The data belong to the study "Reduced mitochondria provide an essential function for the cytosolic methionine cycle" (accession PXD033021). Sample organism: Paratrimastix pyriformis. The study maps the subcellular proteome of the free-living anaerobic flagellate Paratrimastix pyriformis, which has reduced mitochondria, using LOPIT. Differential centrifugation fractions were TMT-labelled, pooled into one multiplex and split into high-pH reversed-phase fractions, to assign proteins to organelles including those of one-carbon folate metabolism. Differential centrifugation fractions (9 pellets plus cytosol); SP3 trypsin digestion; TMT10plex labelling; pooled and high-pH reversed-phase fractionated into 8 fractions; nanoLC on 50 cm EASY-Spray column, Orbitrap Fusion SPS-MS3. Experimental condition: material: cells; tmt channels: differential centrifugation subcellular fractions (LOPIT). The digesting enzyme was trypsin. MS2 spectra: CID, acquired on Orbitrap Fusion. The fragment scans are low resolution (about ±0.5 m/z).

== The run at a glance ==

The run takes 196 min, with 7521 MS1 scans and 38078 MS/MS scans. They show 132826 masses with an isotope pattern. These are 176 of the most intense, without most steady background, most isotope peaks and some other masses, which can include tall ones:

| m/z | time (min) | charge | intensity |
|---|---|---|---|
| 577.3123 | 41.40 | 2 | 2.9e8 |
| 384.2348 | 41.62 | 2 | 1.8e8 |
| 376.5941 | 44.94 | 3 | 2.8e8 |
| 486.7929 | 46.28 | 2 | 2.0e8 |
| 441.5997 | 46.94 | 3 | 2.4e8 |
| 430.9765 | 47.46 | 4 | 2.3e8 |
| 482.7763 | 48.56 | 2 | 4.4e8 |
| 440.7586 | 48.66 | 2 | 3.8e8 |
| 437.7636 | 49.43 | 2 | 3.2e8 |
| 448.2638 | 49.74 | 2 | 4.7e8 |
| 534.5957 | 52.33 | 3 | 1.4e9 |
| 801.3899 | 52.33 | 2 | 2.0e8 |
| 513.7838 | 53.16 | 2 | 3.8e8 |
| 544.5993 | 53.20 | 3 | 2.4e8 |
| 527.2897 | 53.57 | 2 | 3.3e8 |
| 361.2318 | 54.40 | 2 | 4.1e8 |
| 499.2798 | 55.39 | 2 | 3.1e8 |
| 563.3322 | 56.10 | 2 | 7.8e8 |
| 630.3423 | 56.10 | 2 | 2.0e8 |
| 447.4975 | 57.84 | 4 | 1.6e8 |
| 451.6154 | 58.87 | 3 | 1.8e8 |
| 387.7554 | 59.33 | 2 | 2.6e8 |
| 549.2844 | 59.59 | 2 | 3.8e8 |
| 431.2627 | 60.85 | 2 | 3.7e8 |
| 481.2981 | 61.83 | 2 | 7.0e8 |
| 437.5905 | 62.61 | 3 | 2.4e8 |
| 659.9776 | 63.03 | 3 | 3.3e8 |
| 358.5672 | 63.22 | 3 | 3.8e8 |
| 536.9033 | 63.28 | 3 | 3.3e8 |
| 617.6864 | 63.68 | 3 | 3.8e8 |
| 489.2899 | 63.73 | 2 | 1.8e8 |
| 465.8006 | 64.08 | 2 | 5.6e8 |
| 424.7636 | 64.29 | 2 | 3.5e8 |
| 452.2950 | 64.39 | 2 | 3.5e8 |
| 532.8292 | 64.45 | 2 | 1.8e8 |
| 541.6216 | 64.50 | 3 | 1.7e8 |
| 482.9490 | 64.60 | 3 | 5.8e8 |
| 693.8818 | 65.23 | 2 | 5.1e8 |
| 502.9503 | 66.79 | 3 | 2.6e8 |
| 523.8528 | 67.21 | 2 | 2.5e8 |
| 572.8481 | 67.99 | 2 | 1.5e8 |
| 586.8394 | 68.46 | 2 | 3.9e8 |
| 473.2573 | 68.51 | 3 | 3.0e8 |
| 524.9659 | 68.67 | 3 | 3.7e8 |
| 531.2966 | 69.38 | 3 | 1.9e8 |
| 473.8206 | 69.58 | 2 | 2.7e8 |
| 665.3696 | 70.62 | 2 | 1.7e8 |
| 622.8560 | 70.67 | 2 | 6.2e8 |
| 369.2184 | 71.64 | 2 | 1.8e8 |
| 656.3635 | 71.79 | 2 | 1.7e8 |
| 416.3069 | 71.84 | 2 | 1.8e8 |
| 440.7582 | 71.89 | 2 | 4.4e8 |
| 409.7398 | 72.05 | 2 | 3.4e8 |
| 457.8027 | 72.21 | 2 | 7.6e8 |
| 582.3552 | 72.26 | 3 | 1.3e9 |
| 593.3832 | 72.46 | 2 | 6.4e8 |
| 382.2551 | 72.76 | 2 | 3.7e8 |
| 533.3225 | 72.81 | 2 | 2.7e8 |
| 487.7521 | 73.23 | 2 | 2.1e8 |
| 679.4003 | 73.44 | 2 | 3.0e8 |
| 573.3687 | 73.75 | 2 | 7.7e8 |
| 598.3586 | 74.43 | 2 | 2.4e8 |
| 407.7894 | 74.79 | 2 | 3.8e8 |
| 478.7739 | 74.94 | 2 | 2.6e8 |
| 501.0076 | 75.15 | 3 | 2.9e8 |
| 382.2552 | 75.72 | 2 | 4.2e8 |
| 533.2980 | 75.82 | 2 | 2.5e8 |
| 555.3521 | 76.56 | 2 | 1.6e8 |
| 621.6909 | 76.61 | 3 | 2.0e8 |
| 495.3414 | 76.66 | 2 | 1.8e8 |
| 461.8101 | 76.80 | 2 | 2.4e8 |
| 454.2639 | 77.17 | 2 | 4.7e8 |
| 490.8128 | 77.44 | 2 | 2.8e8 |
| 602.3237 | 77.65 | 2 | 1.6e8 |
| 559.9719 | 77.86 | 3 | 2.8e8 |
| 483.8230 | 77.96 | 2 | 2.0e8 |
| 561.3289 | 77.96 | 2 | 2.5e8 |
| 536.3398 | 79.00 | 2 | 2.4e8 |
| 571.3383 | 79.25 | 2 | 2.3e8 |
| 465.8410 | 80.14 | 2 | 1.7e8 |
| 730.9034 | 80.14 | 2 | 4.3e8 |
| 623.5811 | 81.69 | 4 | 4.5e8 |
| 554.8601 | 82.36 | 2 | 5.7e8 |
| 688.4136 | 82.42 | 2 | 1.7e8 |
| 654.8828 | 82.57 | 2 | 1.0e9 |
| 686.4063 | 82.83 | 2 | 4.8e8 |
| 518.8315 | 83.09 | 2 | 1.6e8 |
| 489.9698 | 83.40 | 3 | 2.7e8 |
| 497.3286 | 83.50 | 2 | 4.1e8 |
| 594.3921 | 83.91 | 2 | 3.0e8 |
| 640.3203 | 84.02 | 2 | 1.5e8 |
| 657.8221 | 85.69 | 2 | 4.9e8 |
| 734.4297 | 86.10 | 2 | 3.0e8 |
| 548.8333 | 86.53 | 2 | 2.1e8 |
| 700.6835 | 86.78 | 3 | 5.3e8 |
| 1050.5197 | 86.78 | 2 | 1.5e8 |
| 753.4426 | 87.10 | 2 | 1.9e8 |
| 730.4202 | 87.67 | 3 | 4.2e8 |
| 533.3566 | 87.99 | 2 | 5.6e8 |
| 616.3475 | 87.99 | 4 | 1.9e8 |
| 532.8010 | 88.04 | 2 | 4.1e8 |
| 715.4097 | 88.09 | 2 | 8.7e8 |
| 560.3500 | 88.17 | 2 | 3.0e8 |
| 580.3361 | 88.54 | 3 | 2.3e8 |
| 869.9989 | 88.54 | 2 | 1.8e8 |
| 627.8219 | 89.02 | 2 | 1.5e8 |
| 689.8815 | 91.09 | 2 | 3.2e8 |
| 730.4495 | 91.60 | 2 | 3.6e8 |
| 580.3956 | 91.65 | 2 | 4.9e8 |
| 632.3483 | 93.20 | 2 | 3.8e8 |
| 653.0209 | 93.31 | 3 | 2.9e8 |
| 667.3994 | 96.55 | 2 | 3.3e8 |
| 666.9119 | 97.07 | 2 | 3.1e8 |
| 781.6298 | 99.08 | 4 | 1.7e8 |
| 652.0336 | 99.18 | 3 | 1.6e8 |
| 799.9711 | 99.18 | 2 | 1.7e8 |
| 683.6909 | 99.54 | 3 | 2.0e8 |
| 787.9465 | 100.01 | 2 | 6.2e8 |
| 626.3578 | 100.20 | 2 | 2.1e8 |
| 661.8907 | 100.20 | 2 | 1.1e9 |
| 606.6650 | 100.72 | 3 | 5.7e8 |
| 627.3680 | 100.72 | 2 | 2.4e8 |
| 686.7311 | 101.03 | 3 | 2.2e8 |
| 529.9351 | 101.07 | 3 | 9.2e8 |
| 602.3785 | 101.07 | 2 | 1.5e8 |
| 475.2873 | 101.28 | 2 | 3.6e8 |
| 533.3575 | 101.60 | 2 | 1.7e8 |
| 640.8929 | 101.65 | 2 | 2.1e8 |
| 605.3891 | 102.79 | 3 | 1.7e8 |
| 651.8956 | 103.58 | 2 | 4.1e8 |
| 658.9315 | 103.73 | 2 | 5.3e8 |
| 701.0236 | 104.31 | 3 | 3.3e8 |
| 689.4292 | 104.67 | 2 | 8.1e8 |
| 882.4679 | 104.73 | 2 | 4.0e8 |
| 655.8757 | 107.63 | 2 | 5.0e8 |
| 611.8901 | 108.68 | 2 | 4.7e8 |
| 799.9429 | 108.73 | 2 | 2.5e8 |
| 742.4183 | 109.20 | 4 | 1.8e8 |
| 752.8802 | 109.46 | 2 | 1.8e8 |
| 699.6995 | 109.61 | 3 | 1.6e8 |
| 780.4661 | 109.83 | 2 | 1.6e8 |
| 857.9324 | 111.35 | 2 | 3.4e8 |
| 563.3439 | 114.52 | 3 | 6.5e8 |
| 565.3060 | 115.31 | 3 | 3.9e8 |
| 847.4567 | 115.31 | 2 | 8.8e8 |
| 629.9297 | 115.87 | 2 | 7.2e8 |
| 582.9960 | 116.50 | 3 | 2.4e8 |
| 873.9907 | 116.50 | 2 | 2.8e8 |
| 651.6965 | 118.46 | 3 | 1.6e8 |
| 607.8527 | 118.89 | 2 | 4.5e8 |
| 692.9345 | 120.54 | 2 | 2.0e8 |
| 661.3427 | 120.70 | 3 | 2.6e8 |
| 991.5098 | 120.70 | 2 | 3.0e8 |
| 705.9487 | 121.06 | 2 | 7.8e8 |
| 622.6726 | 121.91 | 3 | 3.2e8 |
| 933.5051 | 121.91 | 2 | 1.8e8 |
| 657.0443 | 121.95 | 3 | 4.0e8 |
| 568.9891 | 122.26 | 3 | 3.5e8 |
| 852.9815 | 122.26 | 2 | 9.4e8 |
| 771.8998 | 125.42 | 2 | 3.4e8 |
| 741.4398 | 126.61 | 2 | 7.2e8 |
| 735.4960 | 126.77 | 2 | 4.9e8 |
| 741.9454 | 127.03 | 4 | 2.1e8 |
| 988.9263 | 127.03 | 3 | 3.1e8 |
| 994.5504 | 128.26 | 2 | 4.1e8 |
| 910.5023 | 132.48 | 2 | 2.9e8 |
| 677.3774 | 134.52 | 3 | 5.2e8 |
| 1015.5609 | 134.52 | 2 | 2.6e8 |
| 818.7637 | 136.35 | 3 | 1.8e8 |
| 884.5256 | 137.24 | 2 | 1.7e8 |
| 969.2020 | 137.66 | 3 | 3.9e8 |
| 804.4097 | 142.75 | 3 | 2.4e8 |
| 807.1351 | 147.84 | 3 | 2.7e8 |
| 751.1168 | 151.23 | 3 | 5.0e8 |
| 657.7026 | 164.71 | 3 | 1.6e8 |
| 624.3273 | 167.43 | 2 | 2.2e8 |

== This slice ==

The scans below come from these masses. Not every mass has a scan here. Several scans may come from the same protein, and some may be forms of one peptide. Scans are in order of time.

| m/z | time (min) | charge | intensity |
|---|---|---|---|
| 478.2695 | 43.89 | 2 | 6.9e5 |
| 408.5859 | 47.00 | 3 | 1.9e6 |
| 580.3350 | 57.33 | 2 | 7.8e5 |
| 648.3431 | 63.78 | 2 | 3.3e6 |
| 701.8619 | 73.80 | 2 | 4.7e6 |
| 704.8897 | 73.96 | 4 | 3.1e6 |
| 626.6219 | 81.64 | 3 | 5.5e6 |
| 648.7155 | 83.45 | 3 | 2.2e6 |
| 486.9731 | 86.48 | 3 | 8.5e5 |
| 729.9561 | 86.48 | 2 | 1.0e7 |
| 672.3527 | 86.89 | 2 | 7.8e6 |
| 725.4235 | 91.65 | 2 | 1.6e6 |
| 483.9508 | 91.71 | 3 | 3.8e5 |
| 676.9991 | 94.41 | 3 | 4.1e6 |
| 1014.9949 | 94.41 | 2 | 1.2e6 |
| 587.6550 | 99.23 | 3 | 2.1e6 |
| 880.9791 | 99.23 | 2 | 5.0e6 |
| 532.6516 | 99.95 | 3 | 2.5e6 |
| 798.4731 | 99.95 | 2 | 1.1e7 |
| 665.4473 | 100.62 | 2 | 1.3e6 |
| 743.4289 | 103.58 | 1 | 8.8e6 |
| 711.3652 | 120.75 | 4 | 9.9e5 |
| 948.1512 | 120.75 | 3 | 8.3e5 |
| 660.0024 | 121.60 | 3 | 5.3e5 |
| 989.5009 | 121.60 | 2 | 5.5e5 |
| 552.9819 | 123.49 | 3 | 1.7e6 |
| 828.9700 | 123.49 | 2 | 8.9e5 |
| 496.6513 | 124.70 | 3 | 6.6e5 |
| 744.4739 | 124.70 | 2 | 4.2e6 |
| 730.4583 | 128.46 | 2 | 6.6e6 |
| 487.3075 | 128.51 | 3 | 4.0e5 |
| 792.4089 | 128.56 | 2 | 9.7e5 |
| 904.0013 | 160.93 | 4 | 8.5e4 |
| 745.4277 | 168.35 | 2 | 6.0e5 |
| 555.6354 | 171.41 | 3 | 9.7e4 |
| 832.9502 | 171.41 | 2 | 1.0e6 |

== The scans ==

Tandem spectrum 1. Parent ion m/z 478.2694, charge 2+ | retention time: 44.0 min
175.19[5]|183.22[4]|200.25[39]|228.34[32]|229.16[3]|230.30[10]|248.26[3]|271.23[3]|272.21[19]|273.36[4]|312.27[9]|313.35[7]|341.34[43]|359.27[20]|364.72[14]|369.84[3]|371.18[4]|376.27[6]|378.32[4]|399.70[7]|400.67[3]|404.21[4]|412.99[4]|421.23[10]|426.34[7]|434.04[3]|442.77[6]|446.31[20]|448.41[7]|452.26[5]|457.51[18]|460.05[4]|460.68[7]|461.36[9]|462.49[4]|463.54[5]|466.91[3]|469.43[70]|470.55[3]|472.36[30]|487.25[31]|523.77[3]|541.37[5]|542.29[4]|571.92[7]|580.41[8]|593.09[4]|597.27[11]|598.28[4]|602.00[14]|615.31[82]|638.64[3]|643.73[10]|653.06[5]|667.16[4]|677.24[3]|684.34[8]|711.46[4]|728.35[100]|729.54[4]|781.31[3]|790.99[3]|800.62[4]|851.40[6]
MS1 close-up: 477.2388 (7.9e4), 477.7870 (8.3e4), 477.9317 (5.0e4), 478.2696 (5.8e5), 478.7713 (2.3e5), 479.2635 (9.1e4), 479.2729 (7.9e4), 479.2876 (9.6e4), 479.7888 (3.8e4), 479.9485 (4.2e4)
Interpretation: NLLQQSPR (0.99)
Peak annotations: y1+ = 175.19, y2+ = 272.21, y3+ = 359.27, y4+ = 487.25, y5+ = 615.31, y6+ = 728.35, y6++ = 364.72, y7++ = 421.23, b2+ = 228.34, b3+ = 341.34, b5+ = 597.27, b6+ = 684.34, b7+ = 781.31, y6-NH3+ = 711.46, b4-NH3+ = 452.26, b5-NH3+ = 580.41, a2+ = 200.25, parent-H2O++ = 469.43, y6+ M+1 = 729.54

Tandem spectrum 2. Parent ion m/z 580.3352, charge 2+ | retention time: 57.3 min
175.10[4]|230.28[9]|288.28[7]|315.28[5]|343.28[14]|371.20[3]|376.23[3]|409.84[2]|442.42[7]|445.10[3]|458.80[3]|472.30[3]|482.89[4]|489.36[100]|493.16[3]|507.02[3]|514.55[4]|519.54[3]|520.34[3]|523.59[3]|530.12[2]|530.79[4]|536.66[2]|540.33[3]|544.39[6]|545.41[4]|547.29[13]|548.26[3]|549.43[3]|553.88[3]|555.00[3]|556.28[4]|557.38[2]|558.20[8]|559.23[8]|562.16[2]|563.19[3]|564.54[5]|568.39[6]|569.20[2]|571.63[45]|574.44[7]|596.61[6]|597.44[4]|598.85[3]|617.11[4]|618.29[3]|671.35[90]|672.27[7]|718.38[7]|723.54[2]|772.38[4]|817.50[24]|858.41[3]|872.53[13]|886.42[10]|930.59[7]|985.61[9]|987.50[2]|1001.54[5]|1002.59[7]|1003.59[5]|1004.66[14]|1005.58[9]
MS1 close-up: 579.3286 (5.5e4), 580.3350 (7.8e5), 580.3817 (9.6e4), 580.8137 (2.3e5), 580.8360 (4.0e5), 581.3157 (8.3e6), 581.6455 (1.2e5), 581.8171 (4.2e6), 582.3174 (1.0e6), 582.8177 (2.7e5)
Interpretation: [TMT6plex]-IVNDTNVR (0.99)
Peak annotations: y1+ = 175.10, y4+ = 489.36, y6+ = 718.38, y7+ = 817.50, b1+ = 343.28, b2+ = 442.42, b4+ = 671.35, b6+ = 886.42, b7+ = 985.61, y3-NH3+ = 371.20, y4-NH3+ = 472.30, a1+ = 315.28, parent-H2O++ = 571.63, b4+ M+1 = 672.27

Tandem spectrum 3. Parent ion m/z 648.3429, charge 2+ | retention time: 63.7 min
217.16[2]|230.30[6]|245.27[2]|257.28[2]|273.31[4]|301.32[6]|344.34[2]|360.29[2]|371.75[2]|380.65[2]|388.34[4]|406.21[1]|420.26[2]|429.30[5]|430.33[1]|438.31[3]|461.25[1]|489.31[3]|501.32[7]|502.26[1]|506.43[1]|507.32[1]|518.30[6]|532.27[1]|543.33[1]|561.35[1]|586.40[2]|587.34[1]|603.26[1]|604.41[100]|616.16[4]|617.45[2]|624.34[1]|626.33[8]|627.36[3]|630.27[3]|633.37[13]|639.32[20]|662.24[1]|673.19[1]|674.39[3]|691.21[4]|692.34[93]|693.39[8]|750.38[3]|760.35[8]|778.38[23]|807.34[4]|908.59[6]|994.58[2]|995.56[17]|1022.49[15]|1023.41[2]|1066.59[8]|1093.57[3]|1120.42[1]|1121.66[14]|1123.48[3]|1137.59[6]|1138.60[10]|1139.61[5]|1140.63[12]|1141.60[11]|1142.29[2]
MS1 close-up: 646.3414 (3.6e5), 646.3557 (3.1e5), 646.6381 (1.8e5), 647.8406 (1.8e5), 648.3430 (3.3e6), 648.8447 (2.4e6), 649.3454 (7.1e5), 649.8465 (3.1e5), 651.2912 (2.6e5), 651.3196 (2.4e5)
Interpretation: [TMT6plex]-ASTDSSPFVR (0.99)
Peak annotations: y4+ = 518.30, y6+ = 692.34, y7+ = 807.34, y8+ = 908.59, y9+ = 995.56, b1+ = 301.32, b2+ = 388.34, b3+ = 489.31, b4+ = 604.41, b6+ = 778.38, b8+ = 1022.49, b9+ = 1121.66, y4-NH3+ = 501.32, b6-H2O+ = 760.35, a1+ = 273.31, a6+ = 750.38, a9+ = 1093.57, parent-H2O++ = 639.32, y4-NH3+ M+1 = 502.26, y6+ M+1 = 693.39, b8+ M+1 = 1023.41

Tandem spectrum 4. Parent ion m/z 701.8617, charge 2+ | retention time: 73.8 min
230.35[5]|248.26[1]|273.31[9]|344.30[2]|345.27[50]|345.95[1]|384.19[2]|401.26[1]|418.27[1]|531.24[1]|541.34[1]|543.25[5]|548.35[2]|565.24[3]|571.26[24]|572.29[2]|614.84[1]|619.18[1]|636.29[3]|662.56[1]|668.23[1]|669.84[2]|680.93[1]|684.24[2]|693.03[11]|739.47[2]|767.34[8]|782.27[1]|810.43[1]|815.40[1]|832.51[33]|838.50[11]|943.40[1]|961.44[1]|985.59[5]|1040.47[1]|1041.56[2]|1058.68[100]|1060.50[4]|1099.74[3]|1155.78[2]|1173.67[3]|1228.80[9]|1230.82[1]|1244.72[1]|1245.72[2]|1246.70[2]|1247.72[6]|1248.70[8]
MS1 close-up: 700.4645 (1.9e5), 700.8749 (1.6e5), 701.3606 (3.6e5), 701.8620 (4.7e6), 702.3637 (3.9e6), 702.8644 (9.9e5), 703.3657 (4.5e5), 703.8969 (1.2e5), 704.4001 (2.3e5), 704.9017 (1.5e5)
Interpretation: [TMT6plex]-DPEPVAFNER (0.99)
Peak annotations: y4+ = 565.24, y5+ = 636.29, y7+ = 832.51, y9+ = 1058.68, b1+ = 345.27, b3+ = 571.26, b5+ = 767.34, b6+ = 838.50, b7+ = 985.59, b8+ = 1099.74, b9+ = 1228.80, a3+ = 543.25, a5+ = 739.47, parent-H2O++ = 693.03, b3+ M+1 = 572.29

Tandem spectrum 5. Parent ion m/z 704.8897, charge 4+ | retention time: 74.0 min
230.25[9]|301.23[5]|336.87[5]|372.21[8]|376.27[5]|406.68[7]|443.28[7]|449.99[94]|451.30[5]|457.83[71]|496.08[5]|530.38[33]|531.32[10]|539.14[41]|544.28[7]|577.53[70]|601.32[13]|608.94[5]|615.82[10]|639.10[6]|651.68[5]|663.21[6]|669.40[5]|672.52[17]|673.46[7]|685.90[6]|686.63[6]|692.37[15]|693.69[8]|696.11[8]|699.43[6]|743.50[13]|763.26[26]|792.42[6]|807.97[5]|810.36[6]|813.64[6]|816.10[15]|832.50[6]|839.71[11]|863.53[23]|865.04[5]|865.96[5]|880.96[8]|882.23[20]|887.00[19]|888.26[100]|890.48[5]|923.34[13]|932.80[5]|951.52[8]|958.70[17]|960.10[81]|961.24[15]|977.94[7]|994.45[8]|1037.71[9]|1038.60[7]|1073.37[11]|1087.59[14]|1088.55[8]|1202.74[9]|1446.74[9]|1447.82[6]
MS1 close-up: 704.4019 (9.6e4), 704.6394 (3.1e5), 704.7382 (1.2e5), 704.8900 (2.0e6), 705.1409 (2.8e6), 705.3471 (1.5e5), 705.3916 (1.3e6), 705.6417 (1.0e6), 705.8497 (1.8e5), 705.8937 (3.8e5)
Interpretation: [TMT6plex]-AAATGAASAADDEDK[TMT6plex]DVLRPGK[TMT6plex] (0.99)
Peak annotations: y1+ = 376.27, y3+ = 530.38, y6++ = 449.99, y10++ = 807.97, y11+++ = 577.53, y12++ = 923.34, y12+++ = 615.82, y13++ = 958.70, y14++ = 994.45, y14+++ = 663.21, y15++ = 1037.71, y15+++ = 692.37, y16++ = 1073.37, y19+++ = 792.42, y20+++ = 816.10, y21+++ = 839.71, b1+ = 301.23, b2+ = 372.21, b3+ = 443.28, b5+ = 601.32, b6+ = 672.52, b7+ = 743.50, b11+ = 1087.59, b12+ = 1202.74, b14+ = 1446.74, b16++ = 960.10, b19+++ = 763.26, y4-NH3+ = 669.40, y3+ M+1 = 531.32, b6+ M+1 = 673.46, b11+ M+1 = 1088.55, b14+ M+1 = 1447.82

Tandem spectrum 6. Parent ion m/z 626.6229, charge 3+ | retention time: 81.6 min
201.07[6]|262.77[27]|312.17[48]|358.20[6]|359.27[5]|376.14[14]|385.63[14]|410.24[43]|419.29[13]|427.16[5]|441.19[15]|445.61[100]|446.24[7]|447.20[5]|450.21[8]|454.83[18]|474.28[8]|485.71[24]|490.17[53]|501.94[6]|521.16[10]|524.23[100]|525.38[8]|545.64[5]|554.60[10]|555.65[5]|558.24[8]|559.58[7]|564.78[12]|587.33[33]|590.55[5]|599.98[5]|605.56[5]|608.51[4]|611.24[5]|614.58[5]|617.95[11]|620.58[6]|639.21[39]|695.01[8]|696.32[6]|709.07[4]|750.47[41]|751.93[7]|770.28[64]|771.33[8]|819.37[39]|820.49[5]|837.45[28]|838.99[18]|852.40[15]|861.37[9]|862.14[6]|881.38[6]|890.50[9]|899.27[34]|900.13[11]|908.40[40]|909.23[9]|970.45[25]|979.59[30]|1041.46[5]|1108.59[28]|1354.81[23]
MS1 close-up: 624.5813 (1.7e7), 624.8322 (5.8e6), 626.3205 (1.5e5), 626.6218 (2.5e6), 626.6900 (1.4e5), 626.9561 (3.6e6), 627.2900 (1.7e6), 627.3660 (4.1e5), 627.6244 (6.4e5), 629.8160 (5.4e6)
Interpretation: [TMT6plex]-EDLYSAAEMDPDHR (0.99)
Peak annotations: y2+ = 312.17, y3+ = 427.16, y4+ = 524.23, y4++ = 262.77, y5+ = 639.21, y6+ = 770.28, y6++ = 385.63, y7+ = 899.27, y7++ = 450.21, y8+ = 970.45, y8++ = 485.71, y9+ = 1041.46, y9++ = 521.16, y10++ = 564.78, b2+ = 474.28, b3+ = 587.33, b4+ = 750.47, b5+ = 837.45, b5++ = 419.29, b6+ = 908.40, b6++ = 454.83, b7+ = 979.59, b7++ = 490.17, b8+ = 1108.59, b8++ = 554.60, b10+ = 1354.81, b13++ = 852.40, y7-H2O+ = 881.38, y7-H2O++ = 441.19, b5-H2O+ = 819.37, b6-H2O+ = 890.50, b9-H2O++ = 611.24, a2+ = 446.24, y4+ M+1 = 525.38, y6+ M+1 = 771.33, b5-H2O+ M+1 = 820.49, y7+ M+1 = 900.13, b6+ M+1 = 909.23

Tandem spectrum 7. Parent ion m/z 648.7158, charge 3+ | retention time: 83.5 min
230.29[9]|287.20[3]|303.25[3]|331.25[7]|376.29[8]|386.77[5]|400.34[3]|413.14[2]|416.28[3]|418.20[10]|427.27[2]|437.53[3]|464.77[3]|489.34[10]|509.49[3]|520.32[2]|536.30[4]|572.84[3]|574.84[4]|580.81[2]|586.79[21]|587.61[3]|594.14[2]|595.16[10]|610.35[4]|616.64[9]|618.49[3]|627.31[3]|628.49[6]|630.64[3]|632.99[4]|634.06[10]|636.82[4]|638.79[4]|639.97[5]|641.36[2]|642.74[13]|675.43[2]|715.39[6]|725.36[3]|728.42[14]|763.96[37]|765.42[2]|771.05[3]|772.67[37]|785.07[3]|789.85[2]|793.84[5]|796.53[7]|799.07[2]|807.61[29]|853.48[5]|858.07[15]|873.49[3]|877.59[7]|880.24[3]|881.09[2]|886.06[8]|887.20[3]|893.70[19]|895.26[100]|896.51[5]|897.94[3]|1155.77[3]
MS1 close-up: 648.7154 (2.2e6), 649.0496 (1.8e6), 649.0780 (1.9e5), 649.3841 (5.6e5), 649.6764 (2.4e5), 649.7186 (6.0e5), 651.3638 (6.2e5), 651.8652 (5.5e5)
Interpretation: [TMT6plex]-TSPPLAGYRPGELK[TMT6plex] (0.99)
Peak annotations: y1+ = 376.29, y2+ = 489.34, y3+ = 618.49, y4+ = 675.43, y5+ = 772.67, y5++ = 386.77, y6++ = 464.77, y8++ = 574.84, y9++ = 610.35, y11++ = 715.39, y12++ = 763.96, y13++ = 807.61, b1+ = 331.25, b2+ = 418.20, b6+ = 796.53, b7+ = 853.48, b7++ = 427.27, b9++ = 586.79, b12++ = 728.42, b13++ = 785.07, b2-H2O+ = 400.34, a1+ = 303.25, parent-H2O+++ = 642.74

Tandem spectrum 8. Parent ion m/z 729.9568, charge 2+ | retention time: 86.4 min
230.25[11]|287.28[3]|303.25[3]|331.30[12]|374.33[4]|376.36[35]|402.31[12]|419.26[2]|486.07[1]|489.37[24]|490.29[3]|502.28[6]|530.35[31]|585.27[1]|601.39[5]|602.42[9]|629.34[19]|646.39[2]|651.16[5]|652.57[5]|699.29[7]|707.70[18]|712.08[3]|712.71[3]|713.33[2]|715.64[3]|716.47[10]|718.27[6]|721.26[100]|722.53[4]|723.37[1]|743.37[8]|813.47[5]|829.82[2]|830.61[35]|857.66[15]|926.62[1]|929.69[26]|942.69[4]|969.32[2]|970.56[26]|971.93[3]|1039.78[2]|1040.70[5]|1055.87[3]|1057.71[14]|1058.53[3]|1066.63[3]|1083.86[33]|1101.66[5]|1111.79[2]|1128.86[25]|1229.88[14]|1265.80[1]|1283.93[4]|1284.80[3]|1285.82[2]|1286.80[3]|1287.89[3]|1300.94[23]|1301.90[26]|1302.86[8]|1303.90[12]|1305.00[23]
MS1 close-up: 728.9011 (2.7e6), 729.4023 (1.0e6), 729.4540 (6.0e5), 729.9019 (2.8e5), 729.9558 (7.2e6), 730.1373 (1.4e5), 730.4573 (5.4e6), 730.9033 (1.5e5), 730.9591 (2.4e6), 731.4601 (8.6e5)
Interpretation: [TMT6plex]-TAQVNNLLK[TMT6plex] (0.99)
Peak annotations: y1+ = 376.36, y2+ = 489.37, y3+ = 602.42, y4+ = 716.47, y5+ = 830.61, y6+ = 929.69, y7+ = 1057.71, y8+ = 1128.86, b1+ = 331.30, b2+ = 402.31, b3+ = 530.35, b4+ = 629.34, b5+ = 743.37, b6+ = 857.66, b7+ = 970.56, b8+ = 1083.86, y5-NH3+ = 813.47, y7-H2O+ = 1039.78, y7-NH3+ = 1040.70, b8-NH3+ = 1066.63, a1+ = 303.25, a2+ = 374.33, a3+ = 502.28, a4+ = 601.39, a7+ = 942.69, parent-H2O++ = 721.26, y2+ M+1 = 490.29, y7+ M+1 = 1058.53

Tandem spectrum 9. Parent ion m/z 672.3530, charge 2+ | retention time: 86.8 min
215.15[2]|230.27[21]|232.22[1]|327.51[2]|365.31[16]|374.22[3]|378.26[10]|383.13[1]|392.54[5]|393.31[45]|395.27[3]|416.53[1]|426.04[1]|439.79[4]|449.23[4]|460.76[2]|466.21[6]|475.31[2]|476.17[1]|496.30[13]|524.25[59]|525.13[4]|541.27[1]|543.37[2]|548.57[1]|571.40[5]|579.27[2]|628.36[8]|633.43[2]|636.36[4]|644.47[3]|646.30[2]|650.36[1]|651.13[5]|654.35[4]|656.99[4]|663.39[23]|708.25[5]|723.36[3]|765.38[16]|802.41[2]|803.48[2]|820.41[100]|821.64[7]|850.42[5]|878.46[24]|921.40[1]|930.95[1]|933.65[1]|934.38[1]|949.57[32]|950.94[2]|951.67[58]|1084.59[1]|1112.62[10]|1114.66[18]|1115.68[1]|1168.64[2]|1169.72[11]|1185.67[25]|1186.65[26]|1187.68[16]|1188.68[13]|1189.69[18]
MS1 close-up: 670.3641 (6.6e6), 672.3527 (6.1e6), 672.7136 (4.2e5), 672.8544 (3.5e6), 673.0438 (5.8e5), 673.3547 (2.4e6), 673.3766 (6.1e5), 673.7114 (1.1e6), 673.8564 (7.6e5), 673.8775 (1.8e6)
Interpretation: [TMT6plex]-YMPSGIAYGR (0.99)
Peak annotations: y3+ = 395.27, y4+ = 466.21, y5+ = 579.27, y6+ = 636.36, y7+ = 723.36, y8+ = 820.41, y9+ = 951.67, b1+ = 393.31, b2+ = 524.25, b4+ = 708.25, b5+ = 765.38, b6+ = 878.46, b7+ = 949.57, b8+ = 1112.62, b9+ = 1169.72, y2-NH3+ = 215.15, y3-NH3+ = 378.26, y4-NH3+ = 449.23, y8-H2O+ = 802.41, a1+ = 365.31, a2+ = 496.30, a6+ = 850.42, parent-H2O++ = 663.39, b2+ M+1 = 525.13

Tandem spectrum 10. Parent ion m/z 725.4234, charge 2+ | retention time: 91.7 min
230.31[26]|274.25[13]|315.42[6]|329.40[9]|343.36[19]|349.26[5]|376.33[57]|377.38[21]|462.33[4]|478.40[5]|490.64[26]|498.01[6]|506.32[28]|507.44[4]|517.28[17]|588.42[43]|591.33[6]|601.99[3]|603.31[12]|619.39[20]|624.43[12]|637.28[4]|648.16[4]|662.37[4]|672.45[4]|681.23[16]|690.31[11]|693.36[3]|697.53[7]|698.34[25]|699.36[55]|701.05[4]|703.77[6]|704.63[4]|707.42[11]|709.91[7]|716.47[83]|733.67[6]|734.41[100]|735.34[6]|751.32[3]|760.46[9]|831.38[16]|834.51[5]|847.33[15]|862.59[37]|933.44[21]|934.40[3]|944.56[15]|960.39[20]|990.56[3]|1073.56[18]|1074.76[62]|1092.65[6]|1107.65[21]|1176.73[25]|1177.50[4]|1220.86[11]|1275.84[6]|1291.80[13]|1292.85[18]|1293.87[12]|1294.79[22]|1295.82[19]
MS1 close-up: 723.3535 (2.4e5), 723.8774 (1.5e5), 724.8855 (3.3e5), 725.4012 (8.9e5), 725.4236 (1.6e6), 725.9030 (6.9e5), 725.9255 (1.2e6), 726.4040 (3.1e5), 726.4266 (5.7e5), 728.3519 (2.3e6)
Interpretation: [TMT6plex]-LYLDQPDK[TMT6plex] (0.99)
Peak annotations: y1+ = 376.33, y3+ = 588.42, y5+ = 831.38, y6+ = 944.56, y7+ = 1107.65, b1+ = 343.36, b2+ = 506.32, b3+ = 619.39, b4+ = 734.41, b5+ = 862.59, b7+ = 1074.76, y4-NH3+ = 699.36, a1+ = 315.42, a2+ = 478.40, a3+ = 591.33, a5+ = 834.51, y1+ M+1 = 377.38, b2+ M+1 = 507.44, b4+ M+1 = 735.34

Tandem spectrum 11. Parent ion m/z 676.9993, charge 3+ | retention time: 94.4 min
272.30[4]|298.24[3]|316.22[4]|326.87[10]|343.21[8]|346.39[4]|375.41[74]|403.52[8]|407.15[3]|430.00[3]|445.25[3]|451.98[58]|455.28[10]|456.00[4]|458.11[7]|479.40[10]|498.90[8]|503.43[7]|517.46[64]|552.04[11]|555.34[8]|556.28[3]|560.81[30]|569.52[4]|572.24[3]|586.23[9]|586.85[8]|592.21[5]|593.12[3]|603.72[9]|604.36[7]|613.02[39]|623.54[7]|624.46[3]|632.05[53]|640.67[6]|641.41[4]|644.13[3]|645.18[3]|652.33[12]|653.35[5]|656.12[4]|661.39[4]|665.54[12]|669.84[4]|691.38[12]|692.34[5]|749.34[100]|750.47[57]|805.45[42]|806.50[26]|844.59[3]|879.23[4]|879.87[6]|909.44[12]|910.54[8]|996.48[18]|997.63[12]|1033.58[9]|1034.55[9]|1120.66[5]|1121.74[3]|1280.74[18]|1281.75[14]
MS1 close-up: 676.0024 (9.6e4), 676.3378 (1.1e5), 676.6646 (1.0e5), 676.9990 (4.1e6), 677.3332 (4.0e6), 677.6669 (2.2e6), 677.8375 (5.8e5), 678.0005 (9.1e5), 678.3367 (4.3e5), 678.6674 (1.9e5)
Interpretation: [TMT6plex]-SQFVNPMSC[Carbamidomethyl]PPPDAPR (0.99)
Peak annotations: y2+ = 272.30, y3+ = 343.21, y4+ = 458.11, y5+ = 555.34, y6+ = 652.33, y6++ = 326.87, y7+ = 749.34, y7++ = 375.41, y8+ = 909.44, y8++ = 455.28, y9+ = 996.48, y9++ = 498.90, y11++ = 613.02, y12++ = 669.84, b2+ = 445.25, b3+ = 592.21, b4+ = 691.38, b5+ = 805.45, b6++ = 451.98, b7+ = 1033.58, b7++ = 517.46, b8+ = 1120.66, b8++ = 560.81, b9+ = 1280.74, y11-H2O++ = 603.72, b8-H2O++ = 552.04, b9-H2O++ = 632.05, y5+ M+1 = 556.28, y6+ M+1 = 653.35, b4+ M+1 = 692.34, y7+ M+1 = 750.47, b5+ M+1 = 806.50, y8+ M+1 = 910.54, y9+ M+1 = 997.63, b8+ M+1 = 1121.74, b9+ M+1 = 1281.75

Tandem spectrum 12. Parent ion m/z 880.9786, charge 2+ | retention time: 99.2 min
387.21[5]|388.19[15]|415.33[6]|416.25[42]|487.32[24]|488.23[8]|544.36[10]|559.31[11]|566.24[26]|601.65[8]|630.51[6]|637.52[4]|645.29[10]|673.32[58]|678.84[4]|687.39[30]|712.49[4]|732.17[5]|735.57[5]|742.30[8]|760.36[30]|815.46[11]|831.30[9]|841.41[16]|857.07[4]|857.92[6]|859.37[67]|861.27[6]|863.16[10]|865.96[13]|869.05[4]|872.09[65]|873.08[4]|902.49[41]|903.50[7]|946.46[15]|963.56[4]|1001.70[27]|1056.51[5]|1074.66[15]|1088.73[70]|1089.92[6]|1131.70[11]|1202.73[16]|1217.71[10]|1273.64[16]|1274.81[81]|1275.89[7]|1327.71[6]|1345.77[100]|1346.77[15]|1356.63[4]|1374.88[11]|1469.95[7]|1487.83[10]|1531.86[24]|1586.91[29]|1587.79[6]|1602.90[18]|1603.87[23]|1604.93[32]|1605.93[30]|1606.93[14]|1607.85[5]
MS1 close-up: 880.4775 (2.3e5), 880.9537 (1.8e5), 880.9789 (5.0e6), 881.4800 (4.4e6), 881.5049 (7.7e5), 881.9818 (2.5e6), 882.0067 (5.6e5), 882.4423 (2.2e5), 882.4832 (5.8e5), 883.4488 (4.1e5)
Interpretation: [TMT6plex]-WAGESVSQGAATLVR (0.99)
Peak annotations: y3+ = 387.21, y5+ = 559.31, y6+ = 630.51, y7+ = 687.39, y8+ = 815.46, y9+ = 902.49, y10+ = 1001.70, y11+ = 1088.73, y12+ = 1217.71, y13+ = 1274.81, y14+ = 1345.77, b1+ = 416.25, b2+ = 487.32, b3+ = 544.36, b4+ = 673.32, b5+ = 760.36, b6+ = 859.37, b7+ = 946.46, b8+ = 1074.66, b9+ = 1131.70, b10+ = 1202.73, b11+ = 1273.64, b13+ = 1487.83, b14+ = 1586.91, y14-H2O+ = 1327.71, b5-H2O+ = 742.30, b6-H2O+ = 841.41, b8-H2O+ = 1056.51, b12-H2O+ = 1356.63, a1+ = 388.19, a4+ = 645.29, parent-H2O++ = 872.09, y9+ M+1 = 903.50, y11+ M+1 = 1089.92, y13+ M+1 = 1275.89, y14+ M+1 = 1346.77, b14+ M+1 = 1587.79

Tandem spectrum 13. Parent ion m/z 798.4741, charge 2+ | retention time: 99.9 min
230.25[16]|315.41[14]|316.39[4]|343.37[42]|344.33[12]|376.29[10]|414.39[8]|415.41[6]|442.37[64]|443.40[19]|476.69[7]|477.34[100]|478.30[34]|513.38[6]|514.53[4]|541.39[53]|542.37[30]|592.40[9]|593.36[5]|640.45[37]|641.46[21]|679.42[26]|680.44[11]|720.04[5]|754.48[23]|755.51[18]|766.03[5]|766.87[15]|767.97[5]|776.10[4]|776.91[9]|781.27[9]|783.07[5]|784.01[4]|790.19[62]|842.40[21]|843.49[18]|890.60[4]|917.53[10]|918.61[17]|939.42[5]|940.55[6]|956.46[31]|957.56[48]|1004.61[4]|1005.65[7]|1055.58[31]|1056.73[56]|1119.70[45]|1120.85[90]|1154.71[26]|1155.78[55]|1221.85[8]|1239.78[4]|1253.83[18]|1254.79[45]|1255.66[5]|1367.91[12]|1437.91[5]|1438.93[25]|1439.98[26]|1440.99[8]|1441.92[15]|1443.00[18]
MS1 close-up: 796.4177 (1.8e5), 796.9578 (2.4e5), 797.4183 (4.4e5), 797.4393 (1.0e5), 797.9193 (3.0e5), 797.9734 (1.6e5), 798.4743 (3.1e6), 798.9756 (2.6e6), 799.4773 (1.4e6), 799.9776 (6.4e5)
Interpretation: [TMT6plex]-LVVVNYSDTK[TMT6plex] (0.99)
Peak annotations: y1+ = 376.29, y2+ = 477.34, y3+ = 592.40, y4+ = 679.42, y5+ = 842.40, y6+ = 956.46, y7+ = 1055.58, y8+ = 1154.71, y9+ = 1253.83, b1+ = 343.37, b2+ = 442.37, b3+ = 541.39, b4+ = 640.45, b5+ = 754.48, b6+ = 917.53, b7+ = 1004.61, b8+ = 1119.70, y6-NH3+ = 939.42, a1+ = 315.41, a2+ = 414.39, a3+ = 513.38, b2+ M+1 = 443.40, y2+ M+1 = 478.30, y3+ M+1 = 593.36, y4+ M+1 = 680.44

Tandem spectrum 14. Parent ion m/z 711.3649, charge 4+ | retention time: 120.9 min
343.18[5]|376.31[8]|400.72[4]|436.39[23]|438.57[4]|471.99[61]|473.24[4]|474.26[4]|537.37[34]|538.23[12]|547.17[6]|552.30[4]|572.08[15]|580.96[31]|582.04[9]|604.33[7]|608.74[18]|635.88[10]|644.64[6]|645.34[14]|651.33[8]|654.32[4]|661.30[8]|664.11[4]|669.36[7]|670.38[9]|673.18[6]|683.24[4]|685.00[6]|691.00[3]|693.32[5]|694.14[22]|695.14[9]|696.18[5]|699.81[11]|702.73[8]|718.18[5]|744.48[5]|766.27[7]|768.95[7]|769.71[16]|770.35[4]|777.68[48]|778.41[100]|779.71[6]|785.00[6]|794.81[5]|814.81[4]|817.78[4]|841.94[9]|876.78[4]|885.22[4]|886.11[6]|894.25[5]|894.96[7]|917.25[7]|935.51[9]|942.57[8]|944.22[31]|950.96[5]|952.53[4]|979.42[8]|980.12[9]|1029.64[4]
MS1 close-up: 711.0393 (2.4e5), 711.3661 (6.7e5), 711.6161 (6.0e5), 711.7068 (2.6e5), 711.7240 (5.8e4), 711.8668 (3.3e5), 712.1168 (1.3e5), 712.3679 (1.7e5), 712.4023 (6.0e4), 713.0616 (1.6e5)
Interpretation: [TMT6plex]-IPAASMAAMSQPAPWEQQGGGGNK[TMT6plex] (0.99)
Peak annotations: y1+ = 376.31, y3+ = 547.17, y4+ = 604.33, y5+ = 661.30, y10++ = 645.34, y11++ = 694.14, y14++ = 841.94, y16++ = 950.96, b1+ = 343.18, b5+ = 669.36, b7++ = 436.39, b9++ = 537.37, b10++ = 580.96, b5-H2O+ = 651.33, b14++ or y13++ = 777.68

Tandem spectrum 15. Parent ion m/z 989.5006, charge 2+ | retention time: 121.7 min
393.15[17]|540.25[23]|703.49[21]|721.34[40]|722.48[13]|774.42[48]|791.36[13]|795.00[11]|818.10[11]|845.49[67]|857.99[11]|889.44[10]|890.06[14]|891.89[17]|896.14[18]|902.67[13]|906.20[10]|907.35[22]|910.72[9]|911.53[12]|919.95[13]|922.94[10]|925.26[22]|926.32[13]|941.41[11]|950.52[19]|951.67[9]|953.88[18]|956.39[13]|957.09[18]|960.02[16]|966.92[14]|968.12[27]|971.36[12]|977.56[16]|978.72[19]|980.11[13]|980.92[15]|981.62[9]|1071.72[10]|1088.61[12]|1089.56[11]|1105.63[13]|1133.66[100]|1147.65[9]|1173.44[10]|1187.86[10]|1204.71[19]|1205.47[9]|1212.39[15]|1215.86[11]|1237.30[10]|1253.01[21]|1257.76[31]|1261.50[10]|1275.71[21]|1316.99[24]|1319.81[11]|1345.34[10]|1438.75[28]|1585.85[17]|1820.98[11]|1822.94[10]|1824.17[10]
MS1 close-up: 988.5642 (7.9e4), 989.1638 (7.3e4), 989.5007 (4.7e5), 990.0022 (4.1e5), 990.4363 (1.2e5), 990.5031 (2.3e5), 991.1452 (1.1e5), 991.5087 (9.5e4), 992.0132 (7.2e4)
Interpretation: [TMT6plex]-YFYAAPEADFTQAVR (0.99)
Peak annotations: y6+ = 721.34, y8+ = 907.35, y10+ = 1133.66, y11+ = 1204.71, y12+ = 1275.71, y13+ = 1438.75, y14+ = 1585.85, b1+ = 393.15, b2+ = 540.25, b3+ = 703.49, b4+ = 774.42, b5+ = 845.49, b7+ = 1071.72, b9+ = 1257.76, y8-H2O+ = 889.44, y6+ M+1 = 722.48

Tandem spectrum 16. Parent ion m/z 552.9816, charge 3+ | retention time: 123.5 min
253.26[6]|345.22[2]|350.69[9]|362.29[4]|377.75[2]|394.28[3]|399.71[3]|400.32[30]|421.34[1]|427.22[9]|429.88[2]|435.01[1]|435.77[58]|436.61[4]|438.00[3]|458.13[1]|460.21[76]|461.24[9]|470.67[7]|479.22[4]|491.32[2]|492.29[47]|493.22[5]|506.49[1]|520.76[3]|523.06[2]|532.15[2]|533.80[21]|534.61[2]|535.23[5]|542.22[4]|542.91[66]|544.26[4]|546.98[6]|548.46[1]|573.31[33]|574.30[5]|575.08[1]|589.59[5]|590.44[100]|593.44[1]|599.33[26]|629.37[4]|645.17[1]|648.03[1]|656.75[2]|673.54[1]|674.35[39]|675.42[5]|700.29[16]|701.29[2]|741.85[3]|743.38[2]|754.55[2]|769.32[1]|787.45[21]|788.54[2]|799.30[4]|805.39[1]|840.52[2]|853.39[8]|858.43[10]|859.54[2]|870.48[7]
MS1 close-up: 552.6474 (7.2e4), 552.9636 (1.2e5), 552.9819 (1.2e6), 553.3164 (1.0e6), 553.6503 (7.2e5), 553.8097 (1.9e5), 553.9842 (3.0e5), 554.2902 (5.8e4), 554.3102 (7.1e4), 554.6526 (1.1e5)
Interpretation: [TMT6plex]-ADAAAAVAITLPGMR (0.99)
Peak annotations: y4+ = 460.21, y5+ = 573.31, y6+ = 674.35, y7+ = 787.45, y7++ = 394.28, y8+ = 858.43, y9++ = 479.22, b5+ = 629.37, b6+ = 700.29, b6++ = 350.69, b7+ = 799.30, b7++ = 400.32, b8+ = 870.48, b8++ = 435.77, b9++ = 492.29, b10++ = 542.91, b11++ = 599.33, b14++ = 741.85, b10-H2O++ = 533.80, b11-H2O++ = 590.44, b8-H2O++ or b8-NH3++ = 427.22, y4+ M+1 = 461.24, y5+ M+1 = 574.30, y6+ M+1 = 675.42, b6+ M+1 = 701.29, y7+ M+1 = 788.54, y8+ M+1 = 859.54

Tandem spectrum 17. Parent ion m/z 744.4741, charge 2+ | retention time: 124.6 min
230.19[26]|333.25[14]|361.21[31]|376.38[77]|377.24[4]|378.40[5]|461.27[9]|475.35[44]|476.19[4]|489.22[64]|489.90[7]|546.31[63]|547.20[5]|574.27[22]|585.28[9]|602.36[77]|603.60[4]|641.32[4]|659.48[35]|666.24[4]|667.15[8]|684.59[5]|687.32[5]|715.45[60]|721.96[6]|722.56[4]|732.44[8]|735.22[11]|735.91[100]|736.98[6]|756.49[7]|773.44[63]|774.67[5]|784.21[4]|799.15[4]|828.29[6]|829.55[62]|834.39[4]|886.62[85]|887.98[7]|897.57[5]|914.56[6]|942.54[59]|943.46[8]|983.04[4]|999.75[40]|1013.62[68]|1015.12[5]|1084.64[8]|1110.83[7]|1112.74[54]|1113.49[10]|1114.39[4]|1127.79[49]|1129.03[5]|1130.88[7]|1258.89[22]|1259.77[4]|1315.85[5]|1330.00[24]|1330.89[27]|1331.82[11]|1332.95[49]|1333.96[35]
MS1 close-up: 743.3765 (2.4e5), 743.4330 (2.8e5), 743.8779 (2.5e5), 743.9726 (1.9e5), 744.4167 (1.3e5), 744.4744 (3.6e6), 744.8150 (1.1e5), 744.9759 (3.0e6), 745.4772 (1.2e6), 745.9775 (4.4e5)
Interpretation: [TMT6plex]-MQILNLAVK[TMT6plex] (0.99)
Peak annotations: y1+ = 376.38, y2+ = 475.35, y3+ = 546.31, y4+ = 659.48, y5+ = 773.44, y6+ = 886.62, y7+ = 999.75, y8+ = 1127.79, b1+ = 361.21, b2+ = 489.22, b3+ = 602.36, b4+ = 715.45, b5+ = 829.55, b6+ = 942.54, b7+ = 1013.62, b8+ = 1112.74, y5-NH3+ = 756.49, b3-NH3+ = 585.28, a1+ = 333.25, a2+ = 461.27, a3+ = 574.27, a6+ = 914.56, a8+ = 1084.64, parent-H2O++ = 735.91, y1+ M+1 = 377.24, y2+ M+1 = 476.19, y3+ M+1 = 547.20, b6+ M+1 = 943.46

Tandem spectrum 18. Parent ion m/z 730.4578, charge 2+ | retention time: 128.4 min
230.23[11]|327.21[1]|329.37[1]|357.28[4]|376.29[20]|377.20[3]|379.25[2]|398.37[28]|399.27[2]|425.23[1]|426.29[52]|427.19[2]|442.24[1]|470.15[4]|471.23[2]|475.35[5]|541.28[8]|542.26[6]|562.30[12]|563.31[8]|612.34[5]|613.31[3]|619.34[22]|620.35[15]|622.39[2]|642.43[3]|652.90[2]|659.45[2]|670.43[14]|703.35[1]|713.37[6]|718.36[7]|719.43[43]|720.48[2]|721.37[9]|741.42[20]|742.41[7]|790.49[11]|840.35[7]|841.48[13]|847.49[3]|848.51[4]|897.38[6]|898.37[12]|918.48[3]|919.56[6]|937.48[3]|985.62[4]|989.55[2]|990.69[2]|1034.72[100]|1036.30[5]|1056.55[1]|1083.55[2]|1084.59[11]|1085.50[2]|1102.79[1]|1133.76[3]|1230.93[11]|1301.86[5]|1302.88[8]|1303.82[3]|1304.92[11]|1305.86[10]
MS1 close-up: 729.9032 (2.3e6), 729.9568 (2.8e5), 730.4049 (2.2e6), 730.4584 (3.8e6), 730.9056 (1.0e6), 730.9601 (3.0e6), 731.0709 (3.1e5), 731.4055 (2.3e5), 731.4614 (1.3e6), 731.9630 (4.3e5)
Interpretation: [TMT6plex]-PVPFAPFVK[TMT6plex] (0.99)
Peak annotations: y1+ = 376.29, y2+ = 475.35, y3+ = 622.39, y4+ = 719.43, y5+ = 790.49, y6+ = 937.48, y7+ = 1034.72, y8+ = 1133.76, b1+ = 327.21, b2+ = 426.29, b4+ = 670.43, b5+ = 741.42, b7+ = 985.62, b8+ = 1084.59, y6-H2O+ = 919.56, a2+ = 398.37, a4+ = 642.43, a5+ = 713.37, parent-H2O++ = 721.37, y1+ M+1 = 377.20, b2+ M+1 = 427.19, y4+ M+1 = 720.48, b5+ M+1 = 742.41, b8+ M+1 = 1085.50

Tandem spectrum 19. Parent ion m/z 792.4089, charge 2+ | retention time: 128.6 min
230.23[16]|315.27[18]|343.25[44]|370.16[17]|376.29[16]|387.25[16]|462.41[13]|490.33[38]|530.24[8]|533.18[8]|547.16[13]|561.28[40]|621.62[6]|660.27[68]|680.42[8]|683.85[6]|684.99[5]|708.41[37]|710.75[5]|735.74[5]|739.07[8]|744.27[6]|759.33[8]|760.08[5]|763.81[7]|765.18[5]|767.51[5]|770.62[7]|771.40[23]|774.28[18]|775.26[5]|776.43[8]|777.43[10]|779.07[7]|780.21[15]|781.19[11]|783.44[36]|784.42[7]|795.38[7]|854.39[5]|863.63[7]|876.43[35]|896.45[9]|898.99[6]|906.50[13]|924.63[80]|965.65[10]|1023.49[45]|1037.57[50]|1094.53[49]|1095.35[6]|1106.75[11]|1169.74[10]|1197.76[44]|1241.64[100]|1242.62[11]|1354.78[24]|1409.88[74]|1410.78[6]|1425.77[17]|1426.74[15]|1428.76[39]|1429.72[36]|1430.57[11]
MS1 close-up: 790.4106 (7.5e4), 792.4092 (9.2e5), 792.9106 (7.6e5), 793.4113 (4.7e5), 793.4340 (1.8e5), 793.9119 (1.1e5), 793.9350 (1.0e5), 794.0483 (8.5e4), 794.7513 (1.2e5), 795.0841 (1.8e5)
Interpretation: [TMT6plex]-LFAFSEIC[Carbamidomethyl]PDR (0.99)
Peak annotations: y3+ = 387.25, y4+ = 547.16, y5+ = 660.27, y7+ = 876.43, y8+ = 1023.49, y9+ = 1094.53, y10+ = 1241.64, b1+ = 343.25, b2+ = 490.33, b3+ = 561.28, b4+ = 708.41, b5+ = 795.38, b6+ = 924.63, b7+ = 1037.57, b8+ = 1197.76, y3-NH3+ = 370.16, y4-NH3+ = 530.24, y6-H2O+ = 771.40, b5-H2O+ = 777.43, b6-H2O+ = 906.50, a1+ = 315.27, a2+ = 462.41, a4+ = 680.42, a5+ = 767.51, parent-H2O++ = 783.44, y9+ M+1 = 1095.35, y10+ M+1 = 1242.62

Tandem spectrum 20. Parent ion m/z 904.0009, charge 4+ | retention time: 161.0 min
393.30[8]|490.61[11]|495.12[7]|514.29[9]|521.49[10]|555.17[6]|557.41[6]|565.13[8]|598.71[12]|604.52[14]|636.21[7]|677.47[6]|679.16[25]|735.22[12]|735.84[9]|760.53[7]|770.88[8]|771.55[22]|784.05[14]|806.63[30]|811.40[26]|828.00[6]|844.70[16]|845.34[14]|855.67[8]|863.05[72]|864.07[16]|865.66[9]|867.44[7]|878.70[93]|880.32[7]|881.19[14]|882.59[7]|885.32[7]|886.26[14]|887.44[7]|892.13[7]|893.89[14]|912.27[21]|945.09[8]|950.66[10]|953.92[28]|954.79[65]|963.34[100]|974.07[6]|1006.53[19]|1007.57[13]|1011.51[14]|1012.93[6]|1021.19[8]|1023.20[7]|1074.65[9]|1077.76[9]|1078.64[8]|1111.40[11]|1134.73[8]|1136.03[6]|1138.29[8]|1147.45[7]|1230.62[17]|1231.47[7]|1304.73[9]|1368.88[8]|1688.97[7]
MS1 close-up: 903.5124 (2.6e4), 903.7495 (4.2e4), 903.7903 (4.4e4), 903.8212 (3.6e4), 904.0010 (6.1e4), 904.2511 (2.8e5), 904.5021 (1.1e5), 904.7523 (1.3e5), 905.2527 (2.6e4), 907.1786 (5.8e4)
Interpretation: [TMT6plex]-K[TMT6plex]GAEGDLLNLAALSLPAQEEGAQPLFGAAFR (0.99)
Peak annotations: y3+ = 393.30, y5+ = 521.49, y8+ = 878.70, y9+ = 1006.53, y10+ = 1077.76, y11+ = 1134.73, y16+ = 1688.97, y16++ = 845.34, y18++ = 945.09, b4+ = 844.70, b9++ = 679.16, b10++ = 735.84, b12++ = 806.63, b13++ = 863.05, b15++ = 963.34, b16++ = 1011.51, b18++ = 1111.40, y9+ M+1 = 1007.57

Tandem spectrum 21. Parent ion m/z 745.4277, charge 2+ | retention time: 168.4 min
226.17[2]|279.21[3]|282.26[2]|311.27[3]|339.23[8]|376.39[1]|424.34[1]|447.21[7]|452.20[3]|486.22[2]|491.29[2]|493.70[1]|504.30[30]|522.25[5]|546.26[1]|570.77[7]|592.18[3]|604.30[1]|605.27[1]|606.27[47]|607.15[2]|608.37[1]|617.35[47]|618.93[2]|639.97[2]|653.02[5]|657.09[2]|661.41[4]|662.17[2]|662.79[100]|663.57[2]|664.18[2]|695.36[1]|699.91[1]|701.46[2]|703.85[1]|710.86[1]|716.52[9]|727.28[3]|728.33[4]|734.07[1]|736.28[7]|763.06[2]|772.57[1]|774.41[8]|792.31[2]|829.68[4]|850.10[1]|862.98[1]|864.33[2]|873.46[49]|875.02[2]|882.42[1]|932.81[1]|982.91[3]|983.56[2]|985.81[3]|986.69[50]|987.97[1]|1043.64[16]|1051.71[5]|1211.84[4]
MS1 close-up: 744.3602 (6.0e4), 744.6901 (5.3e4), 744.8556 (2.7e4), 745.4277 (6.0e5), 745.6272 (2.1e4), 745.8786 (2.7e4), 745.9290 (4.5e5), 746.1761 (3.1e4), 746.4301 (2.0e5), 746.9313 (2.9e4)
Interpretation: [TMT6plex]-DNTTLVLGPALF (0.99)
Peak annotations: y2+ = 279.21, y4+ = 447.21, y5+ = 504.30, y6+ = 617.35, y7+ = 716.52, y8+ = 829.68, b4+ = 661.41, b5+ = 774.41, b6+ = 873.46, b7+ = 986.69, b8+ = 1043.64, b10+ = 1211.84

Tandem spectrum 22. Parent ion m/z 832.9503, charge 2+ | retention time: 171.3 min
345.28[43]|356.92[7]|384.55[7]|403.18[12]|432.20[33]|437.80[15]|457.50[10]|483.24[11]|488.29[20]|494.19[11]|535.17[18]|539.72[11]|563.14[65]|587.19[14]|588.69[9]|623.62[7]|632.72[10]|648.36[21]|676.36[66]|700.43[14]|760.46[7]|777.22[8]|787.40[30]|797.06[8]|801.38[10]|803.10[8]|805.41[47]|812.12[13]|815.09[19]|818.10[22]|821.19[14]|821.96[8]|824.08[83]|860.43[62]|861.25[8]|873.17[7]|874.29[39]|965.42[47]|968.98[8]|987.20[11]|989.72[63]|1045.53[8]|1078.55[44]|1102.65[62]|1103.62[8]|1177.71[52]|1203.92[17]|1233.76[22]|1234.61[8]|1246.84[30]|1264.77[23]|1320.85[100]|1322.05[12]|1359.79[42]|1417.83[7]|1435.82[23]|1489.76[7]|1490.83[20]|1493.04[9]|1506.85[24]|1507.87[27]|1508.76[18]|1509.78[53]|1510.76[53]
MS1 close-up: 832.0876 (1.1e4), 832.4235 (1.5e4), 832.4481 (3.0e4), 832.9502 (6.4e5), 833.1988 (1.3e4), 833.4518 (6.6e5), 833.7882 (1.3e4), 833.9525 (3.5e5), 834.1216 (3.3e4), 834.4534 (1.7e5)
Interpretation: [TMT6plex]-DSMIEC[Carbamidomethyl]IVSLLR (0.99)
Peak annotations: y4+ = 488.29, y5+ = 587.19, y6+ = 700.43, y7+ = 860.43, y8+ = 989.72, y9+ = 1102.65, y10+ = 1233.76, y11+ = 1320.85, b1+ = 345.28, b2+ = 432.20, b3+ = 563.14, b4+ = 676.36, b5+ = 805.41, b6+ = 965.42, b7+ = 1078.55, b8+ = 1177.71, b9+ = 1264.77, b11+ = 1490.83, b5-H2O+ = 787.40, b10-H2O+ = 1359.79, a3+ = 535.17, a4+ = 648.36, parent-H2O++ = 824.08, y7+ M+1 = 861.25, y9+ M+1 = 1103.62, y10+ M+1 = 1234.61

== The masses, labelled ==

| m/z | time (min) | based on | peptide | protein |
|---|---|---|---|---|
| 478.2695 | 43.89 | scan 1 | NLLQQSPR | AP-3 complex subunit beta (A0ABQ8URH9) |
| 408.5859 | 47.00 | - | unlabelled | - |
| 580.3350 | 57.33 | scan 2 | [TMT6plex]-IVNDTNVR | AP-3 complex subunit beta (A0ABQ8URH9) |
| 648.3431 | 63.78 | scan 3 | [TMT6plex]-ASTDSSPFVR | AP-3 complex subunit beta (A0ABQ8URH9) |
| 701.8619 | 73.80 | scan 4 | [TMT6plex]-DPEPVAFNER | U3 small nucleolar RNA-associated protein 6 (A0ABQ8USW3) |
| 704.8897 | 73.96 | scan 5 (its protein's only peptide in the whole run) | [TMT6plex]-AAATGAASAADDEDK[TMT6plex]DVLRPGK[TMT6plex] | ATP-dependent RNA helicase (A0ABQ8U5D4) (rests on one peptide) |
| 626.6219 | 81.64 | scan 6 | [TMT6plex]-EDLYSAAEMDPDHR | AP-3 complex subunit beta (A0ABQ8URH9) |
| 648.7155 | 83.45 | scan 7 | [TMT6plex]-TSPPLAGYRPGELK[TMT6plex] | U3 small nucleolar RNA-associated protein 6 (A0ABQ8USW3) |
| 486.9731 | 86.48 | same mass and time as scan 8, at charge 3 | [TMT6plex]-TAQVNNLLK[TMT6plex] | Alpha amylase (A0ABQ8UMR9) |
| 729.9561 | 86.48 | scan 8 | [TMT6plex]-TAQVNNLLK[TMT6plex] | Alpha amylase (A0ABQ8UMR9) |
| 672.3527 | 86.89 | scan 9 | [TMT6plex]-YMPSGIAYGR | Alpha amylase (A0ABQ8UMR9) |
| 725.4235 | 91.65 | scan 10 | [TMT6plex]-LYLDQPDK[TMT6plex] | AP-3 complex subunit beta (A0ABQ8URH9) |
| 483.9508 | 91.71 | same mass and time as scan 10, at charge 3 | [TMT6plex]-LYLDQPDK[TMT6plex] | AP-3 complex subunit beta (A0ABQ8URH9) |
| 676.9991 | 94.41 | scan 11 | [TMT6plex]-SQFVNPMSC[Carbamidomethyl]PPPDAPR | AP-3 complex subunit beta (A0ABQ8URH9) |
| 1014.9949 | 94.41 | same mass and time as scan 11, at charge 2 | [TMT6plex]-SQFVNPMSC[Carbamidomethyl]PPPDAPR | AP-3 complex subunit beta (A0ABQ8URH9) |
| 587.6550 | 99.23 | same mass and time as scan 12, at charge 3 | [TMT6plex]-WAGESVSQGAATLVR | AP-3 complex subunit beta (A0ABQ8URH9) |
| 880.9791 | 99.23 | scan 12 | [TMT6plex]-WAGESVSQGAATLVR | AP-3 complex subunit beta (A0ABQ8URH9) |
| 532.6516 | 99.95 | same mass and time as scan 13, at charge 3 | [TMT6plex]-LVVVNYSDTK[TMT6plex] | Alpha amylase (A0ABQ8UMR9) |
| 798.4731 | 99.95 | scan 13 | [TMT6plex]-LVVVNYSDTK[TMT6plex] | Alpha amylase (A0ABQ8UMR9) |
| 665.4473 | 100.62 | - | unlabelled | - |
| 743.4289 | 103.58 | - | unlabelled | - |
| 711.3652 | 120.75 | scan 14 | [TMT6plex]-IPAASMAAMSQPAPWEQQGGGGNK[TMT6plex] | AP-3 complex subunit beta (A0ABQ8URH9) |
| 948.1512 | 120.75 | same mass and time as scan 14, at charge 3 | [TMT6plex]-IPAASMAAMSQPAPWEQQGGGGNK[TMT6plex] | AP-3 complex subunit beta (A0ABQ8URH9) |
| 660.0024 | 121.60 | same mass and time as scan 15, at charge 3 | [TMT6plex]-YFYAAPEADFTQAVR | AP-3 complex subunit beta (A0ABQ8URH9) |
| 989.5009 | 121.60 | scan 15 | [TMT6plex]-YFYAAPEADFTQAVR | AP-3 complex subunit beta (A0ABQ8URH9) |
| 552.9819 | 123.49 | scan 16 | [TMT6plex]-ADAAAAVAITLPGMR | Alpha amylase (A0ABQ8UMR9) |
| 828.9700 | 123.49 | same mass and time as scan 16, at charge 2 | [TMT6plex]-ADAAAAVAITLPGMR | Alpha amylase (A0ABQ8UMR9) |
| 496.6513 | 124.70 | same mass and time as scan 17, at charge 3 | [TMT6plex]-MQILNLAVK[TMT6plex] | AP-3 complex subunit beta (A0ABQ8URH9) |
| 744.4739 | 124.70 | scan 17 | [TMT6plex]-MQILNLAVK[TMT6plex] | AP-3 complex subunit beta (A0ABQ8URH9) |
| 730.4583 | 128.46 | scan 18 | [TMT6plex]-PVPFAPFVK[TMT6plex] | AP-3 complex subunit beta (A0ABQ8URH9) |
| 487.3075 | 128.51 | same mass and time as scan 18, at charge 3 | [TMT6plex]-PVPFAPFVK[TMT6plex] | AP-3 complex subunit beta (A0ABQ8URH9) |
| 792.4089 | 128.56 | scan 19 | [TMT6plex]-LFAFSEIC[Carbamidomethyl]PDR | AP-3 complex subunit beta (A0ABQ8URH9) |
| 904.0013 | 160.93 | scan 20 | [TMT6plex]-K[TMT6plex]GAEGDLLNLAALSLPAQEEGAQPLFGAAFR | AP-3 complex subunit beta (A0ABQ8URH9) |
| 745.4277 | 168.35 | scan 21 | [TMT6plex]-DNTTLVLGPALF | AP-3 complex subunit beta (A0ABQ8URH9) |
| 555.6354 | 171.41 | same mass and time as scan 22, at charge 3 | [TMT6plex]-DSMIEC[Carbamidomethyl]IVSLLR | AP-3 complex subunit beta (A0ABQ8URH9) |
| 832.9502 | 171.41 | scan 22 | [TMT6plex]-DSMIEC[Carbamidomethyl]IVSLLR | AP-3 complex subunit beta (A0ABQ8URH9) |

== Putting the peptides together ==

- Scans 1, 2, 3, 6, 10, 11, 12, 14, 15, 17, 18, 19, 20, 21 and 22: 15 peptides of AP-3 complex subunit beta (PAPYR_3863, A0ABQ8URH9). These scans cover residues 132-141, 160-192, 228-243, 308-321, 346-360, 388-396, 419-426, 510-517, 579-595, 682-705, 775-805 and 1018-1032 of its 1070 residues.
- Scans 4 and 7: 2 peptides of U3 small nucleolar RNA-associated protein 6 (PAPYR_1408, A0ABQ8USW3). These scans cover residues 293-302 and 353-366 of its 1000 residues.
- Scans 8, 9, 13 and 16: 4 peptides of Alpha amylase (PAPYR_4149, A0ABQ8UMR9). These scans cover residues 181-190, 212-220, 351-365 and 444-453 of its 507 residues.